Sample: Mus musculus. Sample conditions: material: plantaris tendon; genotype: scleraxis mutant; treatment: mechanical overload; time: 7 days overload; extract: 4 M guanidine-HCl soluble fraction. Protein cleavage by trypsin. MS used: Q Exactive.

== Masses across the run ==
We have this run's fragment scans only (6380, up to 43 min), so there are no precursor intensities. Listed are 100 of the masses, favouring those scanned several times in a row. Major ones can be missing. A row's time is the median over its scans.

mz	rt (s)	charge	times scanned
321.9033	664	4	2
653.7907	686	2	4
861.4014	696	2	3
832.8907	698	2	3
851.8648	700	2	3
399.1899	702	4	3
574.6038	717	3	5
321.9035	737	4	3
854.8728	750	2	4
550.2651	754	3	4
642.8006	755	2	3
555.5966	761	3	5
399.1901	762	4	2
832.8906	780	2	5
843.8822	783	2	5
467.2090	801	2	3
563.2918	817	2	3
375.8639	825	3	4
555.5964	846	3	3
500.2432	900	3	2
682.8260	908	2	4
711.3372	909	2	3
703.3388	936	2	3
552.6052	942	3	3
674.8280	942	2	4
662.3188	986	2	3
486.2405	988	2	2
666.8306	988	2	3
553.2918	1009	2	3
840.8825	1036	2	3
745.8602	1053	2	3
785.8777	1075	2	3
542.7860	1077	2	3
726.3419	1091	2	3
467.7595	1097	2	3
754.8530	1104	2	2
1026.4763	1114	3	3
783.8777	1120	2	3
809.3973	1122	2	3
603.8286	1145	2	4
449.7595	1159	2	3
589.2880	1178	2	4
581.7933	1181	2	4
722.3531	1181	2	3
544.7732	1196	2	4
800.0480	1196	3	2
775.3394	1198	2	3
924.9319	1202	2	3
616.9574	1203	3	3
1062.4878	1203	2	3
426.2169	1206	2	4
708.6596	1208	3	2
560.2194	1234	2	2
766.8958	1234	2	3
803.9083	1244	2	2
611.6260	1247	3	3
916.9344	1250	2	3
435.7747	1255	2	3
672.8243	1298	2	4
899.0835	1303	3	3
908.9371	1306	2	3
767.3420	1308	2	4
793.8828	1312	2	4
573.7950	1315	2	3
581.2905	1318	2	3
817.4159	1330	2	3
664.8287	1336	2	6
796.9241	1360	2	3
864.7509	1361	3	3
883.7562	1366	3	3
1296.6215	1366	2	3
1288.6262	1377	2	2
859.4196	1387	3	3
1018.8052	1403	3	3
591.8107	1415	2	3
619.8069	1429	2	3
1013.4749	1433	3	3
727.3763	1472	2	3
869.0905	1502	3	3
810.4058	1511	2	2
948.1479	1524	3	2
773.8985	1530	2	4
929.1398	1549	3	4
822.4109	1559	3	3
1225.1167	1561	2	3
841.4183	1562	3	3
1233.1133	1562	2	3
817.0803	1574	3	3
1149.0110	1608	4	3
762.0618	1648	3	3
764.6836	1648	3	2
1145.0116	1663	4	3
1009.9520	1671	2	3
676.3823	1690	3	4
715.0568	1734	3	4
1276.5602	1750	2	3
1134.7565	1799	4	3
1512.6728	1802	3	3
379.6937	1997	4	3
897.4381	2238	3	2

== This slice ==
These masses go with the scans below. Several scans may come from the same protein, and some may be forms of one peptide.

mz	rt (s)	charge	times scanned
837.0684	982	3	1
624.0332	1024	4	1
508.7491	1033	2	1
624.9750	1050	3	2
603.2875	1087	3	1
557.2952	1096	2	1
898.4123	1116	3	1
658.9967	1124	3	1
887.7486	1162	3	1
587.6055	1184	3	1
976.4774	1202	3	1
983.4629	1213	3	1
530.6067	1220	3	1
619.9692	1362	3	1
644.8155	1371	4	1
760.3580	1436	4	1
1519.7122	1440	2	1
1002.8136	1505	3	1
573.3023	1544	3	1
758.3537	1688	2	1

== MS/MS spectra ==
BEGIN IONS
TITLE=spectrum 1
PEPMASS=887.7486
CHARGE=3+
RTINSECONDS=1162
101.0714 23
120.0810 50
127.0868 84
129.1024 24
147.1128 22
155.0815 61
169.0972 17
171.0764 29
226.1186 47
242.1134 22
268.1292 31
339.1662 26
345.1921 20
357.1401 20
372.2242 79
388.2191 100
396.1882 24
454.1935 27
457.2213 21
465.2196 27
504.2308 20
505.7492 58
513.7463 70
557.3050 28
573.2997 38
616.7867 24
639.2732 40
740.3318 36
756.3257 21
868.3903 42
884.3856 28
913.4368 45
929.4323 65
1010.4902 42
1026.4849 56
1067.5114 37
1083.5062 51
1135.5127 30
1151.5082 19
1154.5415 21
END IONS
Sequences that fit: {"GAPGDRGEAGPP[+15.9949]GPAGFAGPP[+15.9949]GADGQP[+15.9949]GAK": "25%", "GAP[+15.9949]GDRGEAGPPGPAGFAGPP[+15.9949]GADGQP[+15.9949]GAK": "10%", "anything else": "65%"}
Positional isomers that this scan does not fully resolve.
From: Collagen alpha-1(I) chain (Col1a1, P11087), if the peptide is right
Labelled peaks, assuming the first: 101.07 = a2; 120.08 = Imm-F; 127.09 = internal PG-CO; 129.10 = y1-H2O; 147.11 = y1; 155.08 = internal PG; 169.10 = internal AP; 171.08 = internal P[+15.9949]G; 226.12 = b3; 242.11 = internal QP[+15.9949]; 268.13 = internal GPP[+15.9949]; 339.17 = internal AGPP[+15.9949]; 357.14 = internal P[+15.9949]GAD; 388.22 = y4; 396.19 = internal P[+15.9949]GPAG; 454.19 = internal PP[+15.9949]GAD; 465.22 = y10^2; 513.75 = y11^2; 573.30 = y6; 616.79 = b14^2; 740.33 = b8; 868.39 = b10; 929.43 = y10; 1026.48 = y11; 1083.51 = y12; 1135.51 = b13; 1154.54 = y13

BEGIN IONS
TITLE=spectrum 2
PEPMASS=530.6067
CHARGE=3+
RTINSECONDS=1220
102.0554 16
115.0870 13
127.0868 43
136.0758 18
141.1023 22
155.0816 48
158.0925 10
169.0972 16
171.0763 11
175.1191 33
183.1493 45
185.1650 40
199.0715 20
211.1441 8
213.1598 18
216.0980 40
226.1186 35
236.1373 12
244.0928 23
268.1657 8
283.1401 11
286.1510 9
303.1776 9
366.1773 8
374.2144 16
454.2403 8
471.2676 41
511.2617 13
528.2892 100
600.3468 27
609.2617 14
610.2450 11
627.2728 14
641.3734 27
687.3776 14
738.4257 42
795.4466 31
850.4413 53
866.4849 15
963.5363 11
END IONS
Sequences that fit: {"[+57.0215]-GETGPAGPAGPIGPAGAR": "75%", "anything else": "25%"}
From: Collagen alpha-1(I) chain (Col1a1, P11087), if the peptide is right
Labelled peaks: 102.06 = Imm-E; 127.09 = internal GP-CO; 141.10 = internal PA-CO; 155.08 = internal GP; 158.09 = y1-NH3; 169.10 = internal PA; 175.12 = y1; 183.15 = internal PI-CO; 211.14 = internal PI; 216.10 = a2; 226.12 = internal GPA; 236.14 = y5^2; 244.09 = b2; 268.17 = internal GPI; 283.14 = internal GPAG; 286.15 = y3-NH3; 303.18 = y3; 374.21 = y4; 454.24 = y5-NH3; 471.27 = y5; 511.26 = y6-NH3; 528.29 = y6; 609.26 = b7-H2O; 627.27 = b7; 641.37 = y7; 738.43 = y8; 795.45 = y9; 866.48 = y10; 963.54 = y11

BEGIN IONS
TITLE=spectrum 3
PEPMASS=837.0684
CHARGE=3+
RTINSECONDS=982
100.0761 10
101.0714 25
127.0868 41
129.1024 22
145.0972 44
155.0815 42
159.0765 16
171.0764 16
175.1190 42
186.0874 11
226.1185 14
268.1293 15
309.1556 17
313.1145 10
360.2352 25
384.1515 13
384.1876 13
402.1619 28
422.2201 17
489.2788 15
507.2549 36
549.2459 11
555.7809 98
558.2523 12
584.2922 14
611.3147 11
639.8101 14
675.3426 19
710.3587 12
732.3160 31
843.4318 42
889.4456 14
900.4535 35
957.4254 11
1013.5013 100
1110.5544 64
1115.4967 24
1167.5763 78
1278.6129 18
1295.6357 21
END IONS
Sequences that fit: no peptide assigned

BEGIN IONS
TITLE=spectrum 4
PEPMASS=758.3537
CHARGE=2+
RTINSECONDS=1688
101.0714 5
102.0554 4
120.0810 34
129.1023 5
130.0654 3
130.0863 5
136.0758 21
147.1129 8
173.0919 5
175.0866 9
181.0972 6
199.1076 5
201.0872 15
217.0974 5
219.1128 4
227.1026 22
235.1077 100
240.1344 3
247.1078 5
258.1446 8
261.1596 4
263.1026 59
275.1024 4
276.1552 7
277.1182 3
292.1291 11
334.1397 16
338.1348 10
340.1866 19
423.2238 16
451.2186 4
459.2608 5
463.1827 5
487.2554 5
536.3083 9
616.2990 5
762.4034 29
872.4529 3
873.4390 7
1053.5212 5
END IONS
Sequences that fit: {"DFAEYQPELFEK": "99%"}
From: Collagen alpha-3(VI) chain (Col6a3, E9PWQ3)
Labelled peaks: 101.07 = Imm-Q; 102.06 = Imm-E; 120.08 = Imm-F; 129.10 = y1-H2O; 130.09 = y1-NH3; 136.08 = Imm-Y; 147.11 = y1; 173.09 = internal AE-CO; 199.11 = internal PE-CO; 201.09 = internal AE; 219.11 = internal FA; 227.10 = internal PE; 235.11 = a2; 258.14 = y2-H2O; 261.16 = internal LF; 263.10 = b2; 276.16 = y2; 277.12 = internal FE; 292.13 = internal YQ; 334.14 = b3; 340.19 = internal PEL; 423.22 = y3; 463.18 = b4; 487.26 = internal PELF; 536.31 = y4; 616.30 = internal PELFE; 762.40 = y6; 872.45 = y7-H2O; 873.44 = y7-NH3; 1053.52 = y8

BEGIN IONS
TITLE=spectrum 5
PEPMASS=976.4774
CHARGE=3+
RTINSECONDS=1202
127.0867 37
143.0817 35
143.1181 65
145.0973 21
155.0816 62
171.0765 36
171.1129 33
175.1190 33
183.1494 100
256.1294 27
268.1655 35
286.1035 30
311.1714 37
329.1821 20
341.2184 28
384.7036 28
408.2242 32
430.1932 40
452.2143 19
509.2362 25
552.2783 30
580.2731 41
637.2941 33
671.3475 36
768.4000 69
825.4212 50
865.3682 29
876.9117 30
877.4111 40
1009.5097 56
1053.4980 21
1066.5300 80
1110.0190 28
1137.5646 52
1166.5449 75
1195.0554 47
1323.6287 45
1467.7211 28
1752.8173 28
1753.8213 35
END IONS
Sequences that fit: {"GLTGPIGP[+15.9949]P[+15.9949]GP[+15.9949]AGAP[+15.9949]GDKGEAGPSGPP[+15.9949]GPTGAR": "35%", "anything else": "65%"}
From: Collagen alpha-1(I) chain (Col1a1, P11087), if the peptide is right
Labelled peaks: 127.09 = internal GP-CO; 143.08 = internal GP[+15.9949]-CO; 143.12 = a2; 155.08 = internal GP; 171.08 = internal GP[+15.9949]; 171.11 = b2; 175.12 = y1; 256.13 = internal TGP; 268.17 = internal GPI; 286.10 = internal P[+15.9949]GD; 311.17 = b4-H2O; 329.18 = b4; 384.70 = y8^2; 408.22 = b5-H2O; 430.19 = internal DKGE; 452.21 = internal PSGPP[+15.9949]; 509.24 = internal PSGPP[+15.9949]G; 671.35 = y7; 768.40 = y8; 825.42 = y9; 1009.51 = y11; 1053.50 = y24^2; 1066.53 = y12; 1110.02 = y25^2; 1137.56 = y13; 1166.54 = y26^2; 1195.06 = y27^2; 1323.63 = y15

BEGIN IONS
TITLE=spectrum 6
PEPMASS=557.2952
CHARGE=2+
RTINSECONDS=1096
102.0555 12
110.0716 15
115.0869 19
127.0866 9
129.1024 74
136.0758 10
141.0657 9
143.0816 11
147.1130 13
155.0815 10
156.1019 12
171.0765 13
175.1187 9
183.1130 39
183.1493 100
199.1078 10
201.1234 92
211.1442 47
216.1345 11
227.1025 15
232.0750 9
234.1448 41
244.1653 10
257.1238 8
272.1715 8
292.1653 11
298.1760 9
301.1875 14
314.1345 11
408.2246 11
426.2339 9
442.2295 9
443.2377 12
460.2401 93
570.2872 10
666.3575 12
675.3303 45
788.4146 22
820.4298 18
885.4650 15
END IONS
Sequences that fit: {"EVPLSQPESK": "99%"}
From: Collagen alpha-3(VI) chain (Col6a3, E9PWQ3)
Labelled peaks: 102.06 = a1; 129.10 = y1-H2O; 147.11 = y1; 183.15 = internal PL-CO; 199.11 = internal PE-CO; 201.12 = a2; 211.14 = internal PL; 216.13 = y2-H2O; 227.10 = internal PE; 234.14 = y2; 298.18 = a3; 314.13 = internal PES; 426.23 = internal PLSQ; 442.23 = y4-H2O; 443.24 = y8^2; 460.24 = y4; 570.29 = y5-H2O; 675.33 = y6; 788.41 = y7; 885.47 = y8

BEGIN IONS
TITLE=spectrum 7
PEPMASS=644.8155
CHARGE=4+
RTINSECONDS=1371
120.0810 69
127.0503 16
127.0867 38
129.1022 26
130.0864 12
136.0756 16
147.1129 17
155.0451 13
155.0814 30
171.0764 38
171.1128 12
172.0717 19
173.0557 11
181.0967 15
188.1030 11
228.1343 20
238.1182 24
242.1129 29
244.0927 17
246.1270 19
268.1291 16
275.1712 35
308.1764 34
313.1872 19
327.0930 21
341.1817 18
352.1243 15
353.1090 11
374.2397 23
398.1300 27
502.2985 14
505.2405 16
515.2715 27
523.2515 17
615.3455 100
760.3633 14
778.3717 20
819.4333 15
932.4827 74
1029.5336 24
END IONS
Sequences that fit: {"GNDGAVGAAGPP[+15.9949]GPTGPTGPP[+15.9949]GFP[+15.9949]GAVGAK": "30%", "anything else": "70%"}
From: Collagen alpha-1(I) chain (Col1a1, P11087), if the peptide is right
Labelled peaks: 120.08 = Imm-F; 127.09 = internal GP-CO; 129.10 = y1-H2O; 130.09 = y1-NH3; 147.11 = y1; 155.05 = b2-NH3; 155.08 = internal GP; 171.08 = internal P[+15.9949]G; 171.11 = internal AV; 172.07 = b2; 173.06 = internal DG; 228.13 = internal GAV; 242.11 = internal P[+15.9949]GA; 244.09 = internal DGA; 268.13 = internal GPP[+15.9949]; 275.17 = y3; 308.18 = y7^2; 327.09 = b4-NH3; 341.18 = internal P[+15.9949]GAV; 374.24 = y4; 398.13 = b5-NH3; 502.30 = y6; 515.27 = y11^2; 523.25 = internal PP[+15.9949]GPTG; 615.35 = y7; 819.43 = y9; 932.48 = y10; 1029.53 = y11

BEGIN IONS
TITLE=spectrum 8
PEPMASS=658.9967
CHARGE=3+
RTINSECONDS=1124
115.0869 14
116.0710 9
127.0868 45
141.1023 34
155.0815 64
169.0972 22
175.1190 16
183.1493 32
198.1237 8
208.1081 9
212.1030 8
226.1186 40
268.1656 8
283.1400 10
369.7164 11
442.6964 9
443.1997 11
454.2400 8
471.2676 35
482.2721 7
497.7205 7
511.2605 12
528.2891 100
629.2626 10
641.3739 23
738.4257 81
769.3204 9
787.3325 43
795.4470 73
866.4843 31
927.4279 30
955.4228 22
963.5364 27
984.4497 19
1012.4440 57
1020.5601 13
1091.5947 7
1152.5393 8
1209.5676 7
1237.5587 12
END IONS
Sequences that fit: {"NGDRGETGPAGPAGPIGPAGAR": "99%"}
From: Collagen alpha-1(I) chain (Col1a1, P11087)
Labelled peaks: 127.09 = internal GP-CO; 141.10 = internal PA-CO; 155.08 = internal GP; 169.10 = internal PA; 175.12 = y1; 226.12 = internal GPA; 268.17 = internal GPI; 283.14 = internal GPAG; 369.72 = y8^2; 442.70 = b9^2; 443.20 = b4; 454.24 = y5-NH3; 471.27 = y5; 482.27 = y11^2; 497.72 = b11-H2O^2; 511.26 = y6-NH3; 528.29 = y6; 629.26 = b6; 641.37 = y7; 738.43 = y8; 769.32 = b8-H2O; 787.33 = b8; 795.45 = y9; 866.48 = y10; 927.43 = a10; 955.42 = b10; 963.54 = y11; 984.45 = a11; 1012.44 = b11; 1020.56 = y12; 1091.59 = y13; 1209.57 = a14; 1237.56 = b14

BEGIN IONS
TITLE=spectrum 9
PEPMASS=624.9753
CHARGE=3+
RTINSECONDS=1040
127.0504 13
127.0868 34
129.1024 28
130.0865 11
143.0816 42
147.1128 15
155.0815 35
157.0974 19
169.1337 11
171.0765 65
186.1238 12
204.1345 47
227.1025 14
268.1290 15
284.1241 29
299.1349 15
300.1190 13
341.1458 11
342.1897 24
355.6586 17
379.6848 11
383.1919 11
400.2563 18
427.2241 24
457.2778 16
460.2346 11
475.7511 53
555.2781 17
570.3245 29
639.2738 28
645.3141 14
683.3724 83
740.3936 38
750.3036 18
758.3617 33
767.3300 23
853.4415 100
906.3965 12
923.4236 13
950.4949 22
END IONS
Sequences that fit: {"VGP[+15.9949]P[+15.9949]GPSGNAGPP[+15.9949]GP[+15.9949]P[+15.9949]GPVGK": "50%", "VGPP[+15.9949]GP[+15.9949]SGNAGPP[+15.9949]GP[+15.9949]P[+15.9949]GPVGK": "25%", "anything else": "25%"}
Positional isomers that this scan does not fully resolve.
From: Collagen alpha-1(I) chain (Col1a1, P11087), if the peptide is right
Labelled peaks, assuming the first: 127.09 = internal GP-CO; 129.10 = a2; 130.09 = y1-NH3; 143.08 = internal GP[+15.9949]-CO; 147.11 = y1; 155.08 = internal GP; 157.10 = b2; 171.08 = internal GP[+15.9949]; 186.12 = y2-H2O; 204.13 = y2; 227.10 = internal P[+15.9949]P[+15.9949]; 268.13 = internal P[+15.9949]GP; 284.12 = internal GP[+15.9949]P[+15.9949]; 299.13 = internal GPSG; 341.15 = internal GP[+15.9949]P[+15.9949]G; 342.19 = y7^2; 383.19 = b4; 400.26 = y4; 427.22 = y9^2; 457.28 = y5; 475.75 = y10^2; 570.32 = y6; 683.37 = y7; 740.39 = y8; 853.44 = y9; 906.40 = b11-NH3; 923.42 = b11; 950.49 = y10

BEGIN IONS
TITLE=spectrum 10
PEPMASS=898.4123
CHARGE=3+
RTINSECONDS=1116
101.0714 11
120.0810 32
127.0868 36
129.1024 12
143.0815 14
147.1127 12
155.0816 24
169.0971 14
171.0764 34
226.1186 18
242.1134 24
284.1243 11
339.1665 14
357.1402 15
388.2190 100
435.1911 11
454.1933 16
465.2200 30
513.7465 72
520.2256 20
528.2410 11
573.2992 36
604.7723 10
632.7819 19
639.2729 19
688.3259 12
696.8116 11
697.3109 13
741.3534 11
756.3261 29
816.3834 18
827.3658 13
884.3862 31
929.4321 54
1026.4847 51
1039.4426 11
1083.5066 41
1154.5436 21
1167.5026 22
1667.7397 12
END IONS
Sequences that fit: {"GAP[+15.9949]GDRGEAGP[+15.9949]P[+15.9949]GPAGFAGPP[+15.9949]GADGQP[+15.9949]GAK": "65%", "anything else": "35%"}
From: Collagen alpha-1(I) chain (Col1a1, P11087), if the peptide is right
Labelled peaks: 101.07 = a2; 120.08 = Imm-F; 127.09 = internal GP-CO; 129.10 = y1-H2O; 143.08 = internal P[+15.9949]G-CO; 147.11 = y1; 155.08 = internal GP; 169.10 = internal PA; 171.08 = internal P[+15.9949]G; 226.12 = internal GPA; 242.11 = b3; 284.12 = internal GP[+15.9949]P[+15.9949]; 339.17 = internal P[+15.9949]GPA; 357.14 = internal AP[+15.9949]GD; 388.22 = y4; 454.19 = internal PP[+15.9949]GAD; 465.22 = y10^2; 513.75 = y11^2; 573.30 = y6; 632.78 = b14^2; 688.33 = y7; 696.81 = b16^2; 697.31 = b16^2+i; 741.35 = y8-H2O; 756.33 = b8; 816.38 = y9; 827.37 = b9; 884.39 = b10; 929.43 = y10; 1026.48 = y11; 1083.51 = y12; 1154.54 = y13; 1167.50 = b13; 1667.74 = b19

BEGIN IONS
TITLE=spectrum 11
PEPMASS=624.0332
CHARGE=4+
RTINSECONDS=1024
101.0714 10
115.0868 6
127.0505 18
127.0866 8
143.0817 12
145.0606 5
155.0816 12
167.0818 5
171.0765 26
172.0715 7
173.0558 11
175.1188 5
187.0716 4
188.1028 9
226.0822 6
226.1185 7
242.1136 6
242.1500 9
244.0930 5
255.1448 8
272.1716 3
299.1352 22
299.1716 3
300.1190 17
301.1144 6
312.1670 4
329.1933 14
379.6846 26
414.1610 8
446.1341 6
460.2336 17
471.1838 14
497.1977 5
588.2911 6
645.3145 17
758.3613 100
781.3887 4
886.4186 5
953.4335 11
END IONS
Sequences that fit: {"GDAGP[+15.9949]AGPKGEP[+15.9949]GSPGENGAP[+15.9949]GQMGPR": "20%", "GDAGP[+15.9949]AGPKGEPGSP[+15.9949]GENGAP[+15.9949]GQMGPR": "20%", "GDAGPAGPKGEP[+15.9949]GSP[+15.9949]GENGAP[+15.9949]GQMGPR": "10%", "GDAGPAGP[+15.9949]KGEP[+15.9949]GSPGENGAP[+15.9949]GQMGPR": "10%", "anything else": "40%"}
Positional isomers that this scan does not fully resolve.
From: Collagen alpha-1(I) chain (Col1a1, P11087), if the peptide is right
Labelled peaks, assuming the first: 101.07 = Imm-Q; 127.09 = internal GP-CO; 143.08 = internal GP[+15.9949]-CO; 145.06 = a2; 155.08 = internal GP; 171.08 = internal GP[+15.9949]; 172.07 = internal NG; 173.06 = b2; 175.12 = y1; 187.07 = internal DA; 226.08 = b3-H2O; 226.12 = internal AGP; 242.11 = internal AGP[+15.9949]; 244.09 = b3; 255.14 = y2-NH3; 272.17 = y2; 299.14 = internal P[+15.9949]GQ; 300.12 = internal GEP[+15.9949]; 301.11 = b4; 312.17 = y3-NH3; 329.19 = y3; 379.68 = y7^2; 414.16 = b5; 460.23 = y4; 588.29 = y5; 645.31 = y6; 758.36 = y7; 886.42 = y9; 953.43 = b11

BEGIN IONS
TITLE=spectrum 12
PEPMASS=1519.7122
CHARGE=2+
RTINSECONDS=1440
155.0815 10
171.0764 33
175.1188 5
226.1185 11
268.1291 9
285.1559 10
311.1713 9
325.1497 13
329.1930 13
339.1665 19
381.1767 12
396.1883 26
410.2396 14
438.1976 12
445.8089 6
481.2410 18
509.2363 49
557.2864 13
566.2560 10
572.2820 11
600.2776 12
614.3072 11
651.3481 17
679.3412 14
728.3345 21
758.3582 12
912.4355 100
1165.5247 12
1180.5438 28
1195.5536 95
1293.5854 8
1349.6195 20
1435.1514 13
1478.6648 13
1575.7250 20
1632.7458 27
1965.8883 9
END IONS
Sequences that fit: {"GLP[+15.9949]GPP[+15.9949]GAP[+15.9949]GPQGFQGPPGEPGEPGGSGPMGPR": "35%", "anything else": "65%"}
From: Collagen alpha-1(I) chain (Col1a1, P11087), if the peptide is right
Labelled peaks: 155.08 = internal GP; 171.08 = internal P[+15.9949]G; 175.12 = y1; 226.12 = internal PQ; 268.13 = internal P[+15.9949]GP; 325.15 = internal GPP[+15.9949]G; 329.19 = y3; 339.17 = internal PP[+15.9949]GA; 381.18 = internal P[+15.9949]GPP[+15.9949]; 396.19 = internal P[+15.9949]GPQ; 438.20 = internal P[+15.9949]GPP[+15.9949]G; 509.24 = internal P[+15.9949]GPP[+15.9949]GA; 557.29 = y5; 600.28 = internal P[+15.9949]GPQGF; 614.31 = y6; 651.35 = a8; 679.34 = b8; 758.36 = y8; 912.44 = y10; 1180.54 = y25^2; 1195.55 = y13; 1349.62 = y29^2; 1478.66 = y16; 1575.73 = y17; 1632.75 = y18

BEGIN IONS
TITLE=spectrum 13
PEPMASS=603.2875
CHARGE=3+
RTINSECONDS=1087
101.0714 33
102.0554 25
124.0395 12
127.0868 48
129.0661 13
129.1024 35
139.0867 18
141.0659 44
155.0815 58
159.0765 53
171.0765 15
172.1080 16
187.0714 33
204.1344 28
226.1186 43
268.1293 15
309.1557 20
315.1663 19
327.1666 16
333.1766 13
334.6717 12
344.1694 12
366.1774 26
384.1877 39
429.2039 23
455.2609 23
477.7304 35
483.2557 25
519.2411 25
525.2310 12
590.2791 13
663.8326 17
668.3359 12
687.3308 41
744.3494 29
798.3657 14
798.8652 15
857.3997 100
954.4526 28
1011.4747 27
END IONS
Sequences that fit: {"GEPGATGVQGPP[+15.9949]GPAGEEGK": "90%"}
From: Collagen alpha-1(I) chain (Col1a1, P11087)
Labelled peaks: 101.07 = Imm-Q; 102.06 = Imm-E; 127.09 = internal PG-CO; 129.07 = internal GA; 129.10 = y1-H2O; 155.08 = internal PG; 159.08 = a2; 171.08 = internal P[+15.9949]G; 187.07 = b2; 204.13 = y2; 226.12 = internal PGA; 268.13 = internal GPP[+15.9949]; 315.17 = y3-H2O; 327.17 = internal PGAT; 333.18 = y3; 344.17 = y7^2; 384.19 = internal PGATG; 429.20 = y9^2; 477.73 = y10^2; 483.26 = internal PGATGV; 519.24 = y5; 525.23 = internal P[+15.9949]GPAGE; 590.28 = y6; 687.33 = y7; 744.35 = y8; 857.40 = y9; 954.45 = y10; 1011.47 = y11

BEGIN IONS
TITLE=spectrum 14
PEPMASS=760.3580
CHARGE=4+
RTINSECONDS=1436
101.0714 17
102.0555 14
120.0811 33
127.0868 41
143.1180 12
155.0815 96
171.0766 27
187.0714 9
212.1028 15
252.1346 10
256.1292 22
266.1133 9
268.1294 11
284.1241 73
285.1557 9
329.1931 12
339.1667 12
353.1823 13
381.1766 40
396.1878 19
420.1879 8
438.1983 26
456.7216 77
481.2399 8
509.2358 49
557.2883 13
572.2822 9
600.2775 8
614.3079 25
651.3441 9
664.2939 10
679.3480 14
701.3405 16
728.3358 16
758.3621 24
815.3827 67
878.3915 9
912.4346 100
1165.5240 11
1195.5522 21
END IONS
Sequences that fit: {"GLP[+15.9949]GPP[+15.9949]GAP[+15.9949]GPQGFQGPPGEPGEPGGSGPMGPR": "30%", "anything else": "70%"}
From: Collagen alpha-1(I) chain (Col1a1, P11087), if the peptide is right
Labelled peaks: 101.07 = Imm-Q; 102.06 = Imm-E; 120.08 = Imm-F; 127.09 = internal GP-CO; 143.12 = a2; 155.08 = internal GP; 171.08 = internal P[+15.9949]G; 187.07 = internal GE; 212.10 = internal PGG; 252.13 = internal GPP; 266.11 = internal PGE-H2O; 268.13 = internal P[+15.9949]GP; 284.12 = internal PGE; 329.19 = y3; 339.17 = internal PP[+15.9949]GA; 381.18 = internal P[+15.9949]GPP[+15.9949]; 396.19 = internal P[+15.9949]GPQ; 438.20 = internal P[+15.9949]GPP[+15.9949]G; 456.72 = y10^2; 509.24 = internal P[+15.9949]GPP[+15.9949]GA; 557.29 = y5; 600.28 = internal P[+15.9949]GPQGF; 614.31 = y6; 701.34 = y7; 758.36 = y8; 815.38 = y9; 912.43 = y10; 1195.55 = y13

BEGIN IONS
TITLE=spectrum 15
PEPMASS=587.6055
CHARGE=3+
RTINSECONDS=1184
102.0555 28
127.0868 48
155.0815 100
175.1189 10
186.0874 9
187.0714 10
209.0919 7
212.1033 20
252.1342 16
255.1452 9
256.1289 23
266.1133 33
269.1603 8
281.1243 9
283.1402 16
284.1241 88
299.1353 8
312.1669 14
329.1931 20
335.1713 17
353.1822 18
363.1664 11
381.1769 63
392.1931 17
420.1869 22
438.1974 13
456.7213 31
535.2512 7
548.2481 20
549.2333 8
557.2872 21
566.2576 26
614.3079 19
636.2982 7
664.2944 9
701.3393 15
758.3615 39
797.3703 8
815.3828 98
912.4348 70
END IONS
Sequences that fit: {"QGPPGEPGEPGGSGPMGPR": "99%"}
From: Collagen alpha-1(I) chain (Col1a1, P11087)
Labelled peaks: 102.06 = Imm-E; 127.09 = internal GP-CO; 155.08 = internal GP; 175.12 = y1; 186.09 = b2; 187.07 = internal GE; 212.10 = internal PGG; 252.13 = internal GPP; 255.15 = a3; 266.11 = b3-NH3; 283.14 = b3; 284.12 = internal PGE; 299.14 = internal PGGS; 312.17 = y3-NH3; 329.19 = y3; 363.17 = b4-NH3; 381.18 = internal PPGE; 420.19 = b5-NH3; 438.20 = internal PGEPG; 456.72 = y10^2; 535.25 = internal PPGEPG; 548.25 = b6-H2O; 549.23 = b6-NH3; 557.29 = y5; 566.26 = b6; 614.31 = y6; 701.34 = y7; 758.36 = y8; 797.37 = y9-H2O; 815.38 = y9; 912.43 = y10

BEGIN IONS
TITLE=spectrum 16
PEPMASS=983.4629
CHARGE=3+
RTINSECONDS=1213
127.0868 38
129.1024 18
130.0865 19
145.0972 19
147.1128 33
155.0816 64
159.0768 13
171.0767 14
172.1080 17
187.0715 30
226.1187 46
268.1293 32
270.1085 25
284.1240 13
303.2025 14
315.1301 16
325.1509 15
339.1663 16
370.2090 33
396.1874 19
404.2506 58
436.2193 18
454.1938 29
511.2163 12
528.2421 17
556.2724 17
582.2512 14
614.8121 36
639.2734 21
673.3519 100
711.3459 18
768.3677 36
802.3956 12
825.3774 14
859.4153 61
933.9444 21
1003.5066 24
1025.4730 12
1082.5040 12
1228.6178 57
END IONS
Sequences that fit: {"GEAGPP[+15.9949]GPAGFAGPP[+15.9949]GADGQP[+15.9949]GAKGEPGDTGVK": "35%", "anything else": "65%"}
From: Collagen alpha-1(I) chain (Col1a1, P11087), if the peptide is right
Labelled peaks: 127.09 = internal GP-CO; 129.10 = y1-H2O; 130.09 = y1-NH3; 147.11 = y1; 155.08 = internal GP; 159.08 = a2; 171.08 = internal P[+15.9949]G; 187.07 = b2; 226.12 = internal AGP; 268.13 = internal GPP[+15.9949]; 270.11 = internal PGD; 284.12 = internal GEP; 303.20 = y3; 315.13 = b4; 325.15 = internal GPP[+15.9949]G; 339.17 = internal AGPP[+15.9949]; 370.21 = internal P[+15.9949]GAK; 396.19 = internal P[+15.9949]GPAG; 404.25 = y4; 436.22 = internal PP[+15.9949]GPA; 454.19 = internal PP[+15.9949]GAD; 511.22 = internal PP[+15.9949]GADG; 556.27 = internal P[+15.9949]GAKGE; 582.25 = b7; 614.81 = y13^2; 673.35 = y7; 802.40 = y8; 859.42 = y9; 933.94 = y20^2; 1025.47 = b12; 1228.62 = y13

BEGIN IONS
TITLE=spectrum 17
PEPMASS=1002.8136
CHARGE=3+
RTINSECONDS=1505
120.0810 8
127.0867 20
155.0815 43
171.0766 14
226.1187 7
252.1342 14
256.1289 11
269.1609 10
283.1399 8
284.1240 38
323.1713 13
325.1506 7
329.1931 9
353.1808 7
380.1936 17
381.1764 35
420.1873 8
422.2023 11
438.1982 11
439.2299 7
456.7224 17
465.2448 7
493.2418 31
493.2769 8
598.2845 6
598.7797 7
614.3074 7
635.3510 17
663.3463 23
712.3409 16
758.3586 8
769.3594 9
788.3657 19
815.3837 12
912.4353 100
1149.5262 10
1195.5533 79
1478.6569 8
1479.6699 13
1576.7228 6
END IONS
Sequences that fit: {"GLP[+15.9949]GPPGAPGPQGFQGPPGEPGEPGGSGPMGPR": "30%", "anything else": "70%"}
From: Collagen alpha-1(I) chain (Col1a1, P11087), if the peptide is right
Labelled peaks: 120.08 = Imm-F; 127.09 = internal GP-CO; 155.08 = internal GP; 171.08 = internal P[+15.9949]G; 226.12 = internal PQ; 252.13 = internal GPP; 283.14 = internal GPQ; 284.12 = internal PGE; 323.17 = b4-H2O; 329.19 = y3; 380.19 = internal PGPQ; 381.18 = internal PPGE; 422.20 = internal P[+15.9949]GPPG; 438.20 = internal PGEPG; 456.72 = y10^2; 493.24 = internal P[+15.9949]GPPGA; 598.28 = y13^2; 614.31 = y6; 635.35 = a8; 663.35 = b8; 758.36 = y8; 788.37 = y17^2; 815.38 = y9; 912.44 = y10; 1195.55 = y13; 1478.66 = y16; 1479.67 = y16+i

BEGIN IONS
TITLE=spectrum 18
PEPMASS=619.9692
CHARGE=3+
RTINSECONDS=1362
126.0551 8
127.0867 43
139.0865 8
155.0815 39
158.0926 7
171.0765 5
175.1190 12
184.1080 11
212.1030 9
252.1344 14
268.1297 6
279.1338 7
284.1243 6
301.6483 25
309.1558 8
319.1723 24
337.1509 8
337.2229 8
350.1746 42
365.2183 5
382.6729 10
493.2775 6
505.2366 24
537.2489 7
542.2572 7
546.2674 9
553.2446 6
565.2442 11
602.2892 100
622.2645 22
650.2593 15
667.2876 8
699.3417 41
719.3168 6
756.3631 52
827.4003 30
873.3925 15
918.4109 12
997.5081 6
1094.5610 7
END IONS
Sequences that fit: none found

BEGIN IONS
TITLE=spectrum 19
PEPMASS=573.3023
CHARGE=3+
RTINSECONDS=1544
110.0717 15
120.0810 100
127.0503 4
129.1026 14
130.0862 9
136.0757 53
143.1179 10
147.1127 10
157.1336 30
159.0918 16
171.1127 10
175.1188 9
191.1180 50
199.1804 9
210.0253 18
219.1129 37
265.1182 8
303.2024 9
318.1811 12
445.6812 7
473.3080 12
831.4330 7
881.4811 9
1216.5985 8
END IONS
Sequences that fit: unassigned

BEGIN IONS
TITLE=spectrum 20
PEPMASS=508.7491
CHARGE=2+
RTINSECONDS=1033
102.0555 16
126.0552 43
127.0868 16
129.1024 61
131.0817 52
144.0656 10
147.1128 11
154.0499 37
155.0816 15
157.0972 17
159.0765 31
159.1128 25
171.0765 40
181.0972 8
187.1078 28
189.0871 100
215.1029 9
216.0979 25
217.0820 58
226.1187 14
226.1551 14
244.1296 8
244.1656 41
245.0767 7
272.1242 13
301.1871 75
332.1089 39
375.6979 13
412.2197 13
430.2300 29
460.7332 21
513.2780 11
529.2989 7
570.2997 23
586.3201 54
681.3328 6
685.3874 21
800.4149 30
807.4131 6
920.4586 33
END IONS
Sequences that fit: {"SEDVGVEGPK": "99%"}
From: Collagen alpha-1(I) chain (Col1a1, P11087)
Labelled peaks: 102.06 = Imm-E; 127.09 = internal GP-CO; 129.10 = y1-H2O; 147.11 = y1; 155.08 = internal GP; 157.10 = internal VG; 187.11 = internal DV-CO; 189.09 = a2; 215.10 = internal DV; 217.08 = b2; 226.16 = y2-H2O; 244.17 = y2; 245.08 = internal ED; 272.12 = internal DVG; 301.19 = y3; 332.11 = b3; 412.22 = y4-H2O; 430.23 = y4; 529.30 = y5; 586.32 = y6; 685.39 = y7; 800.41 = y8

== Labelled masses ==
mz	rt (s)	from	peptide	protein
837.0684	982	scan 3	unknown	-
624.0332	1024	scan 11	GDAGP[+15.9949]AGPKGEP[+15.9949]GSPGENGAP[+15.9949]GQMGPR (only a guess)	Col1a1, if the peptide is right
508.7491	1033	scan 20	SEDVGVEGPK	Col1a1
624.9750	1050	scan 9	VGP[+15.9949]P[+15.9949]GPSGNAGPP[+15.9949]GP[+15.9949]P[+15.9949]GPVGK (only a guess)	Col1a1, if the peptide is right
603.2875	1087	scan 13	GEPGATGVQGPP[+15.9949]GPAGEEGK	Col1a1
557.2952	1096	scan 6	EVPLSQPESK	Col6a3
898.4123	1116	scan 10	GAP[+15.9949]GDRGEAGP[+15.9949]P[+15.9949]GPAGFAGPP[+15.9949]GADGQP[+15.9949]GAK (uncertain)	Col1a1, if the peptide is right
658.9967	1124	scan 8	NGDRGETGPAGPAGPIGPAGAR	Col1a1
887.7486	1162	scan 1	GAPGDRGEAGPP[+15.9949]GPAGFAGPP[+15.9949]GADGQP[+15.9949]GAK (only a guess)	Col1a1, if the peptide is right
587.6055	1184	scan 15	QGPPGEPGEPGGSGPMGPR	Col1a1
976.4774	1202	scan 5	GLTGPIGP[+15.9949]P[+15.9949]GP[+15.9949]AGAP[+15.9949]GDKGEAGPSGPP[+15.9949]GPTGAR (only a guess)	Col1a1, if the peptide is right
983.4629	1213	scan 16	GEAGPP[+15.9949]GPAGFAGPP[+15.9949]GADGQP[+15.9949]GAKGEPGDTGVK (only a guess)	Col1a1, if the peptide is right
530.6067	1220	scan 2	[+57.0215]-GETGPAGPAGPIGPAGAR (uncertain)	Col1a1, if the peptide is right
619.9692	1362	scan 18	unknown	-
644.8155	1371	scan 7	GNDGAVGAAGPP[+15.9949]GPTGPTGPP[+15.9949]GFP[+15.9949]GAVGAK (only a guess)	Col1a1, if the peptide is right
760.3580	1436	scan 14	GLP[+15.9949]GPP[+15.9949]GAP[+15.9949]GPQGFQGPPGEPGEPGGSGPMGPR (only a guess)	Col1a1, if the peptide is right
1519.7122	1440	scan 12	GLP[+15.9949]GPP[+15.9949]GAP[+15.9949]GPQGFQGPPGEPGEPGGSGPMGPR (only a guess)	Col1a1, if the peptide is right
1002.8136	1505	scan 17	GLP[+15.9949]GPPGAPGPQGFQGPPGEPGEPGGSGPMGPR (only a guess)	Col1a1, if the peptide is right
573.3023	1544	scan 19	unknown	-
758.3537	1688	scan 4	DFAEYQPELFEK	Col6a3

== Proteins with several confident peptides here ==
- Scans 4 and 6: 2 peptides of Collagen alpha-3(VI) chain (Col6a3, E9PWQ3). These scans cover residues 825-834 and 1899-1910 of its 3284 residues.
- Scans 8, 13, 15 and 20: 4 peptides of Collagen alpha-1(I) chain (Col1a1, P11087). These scans cover residues 95-104, 191-209, 438-457 and 1052-1073 of its 1453 residues. Scans 1, 2, 5, 7, 9, 10, 11, 12, 14, 16 and 17 may belong here too.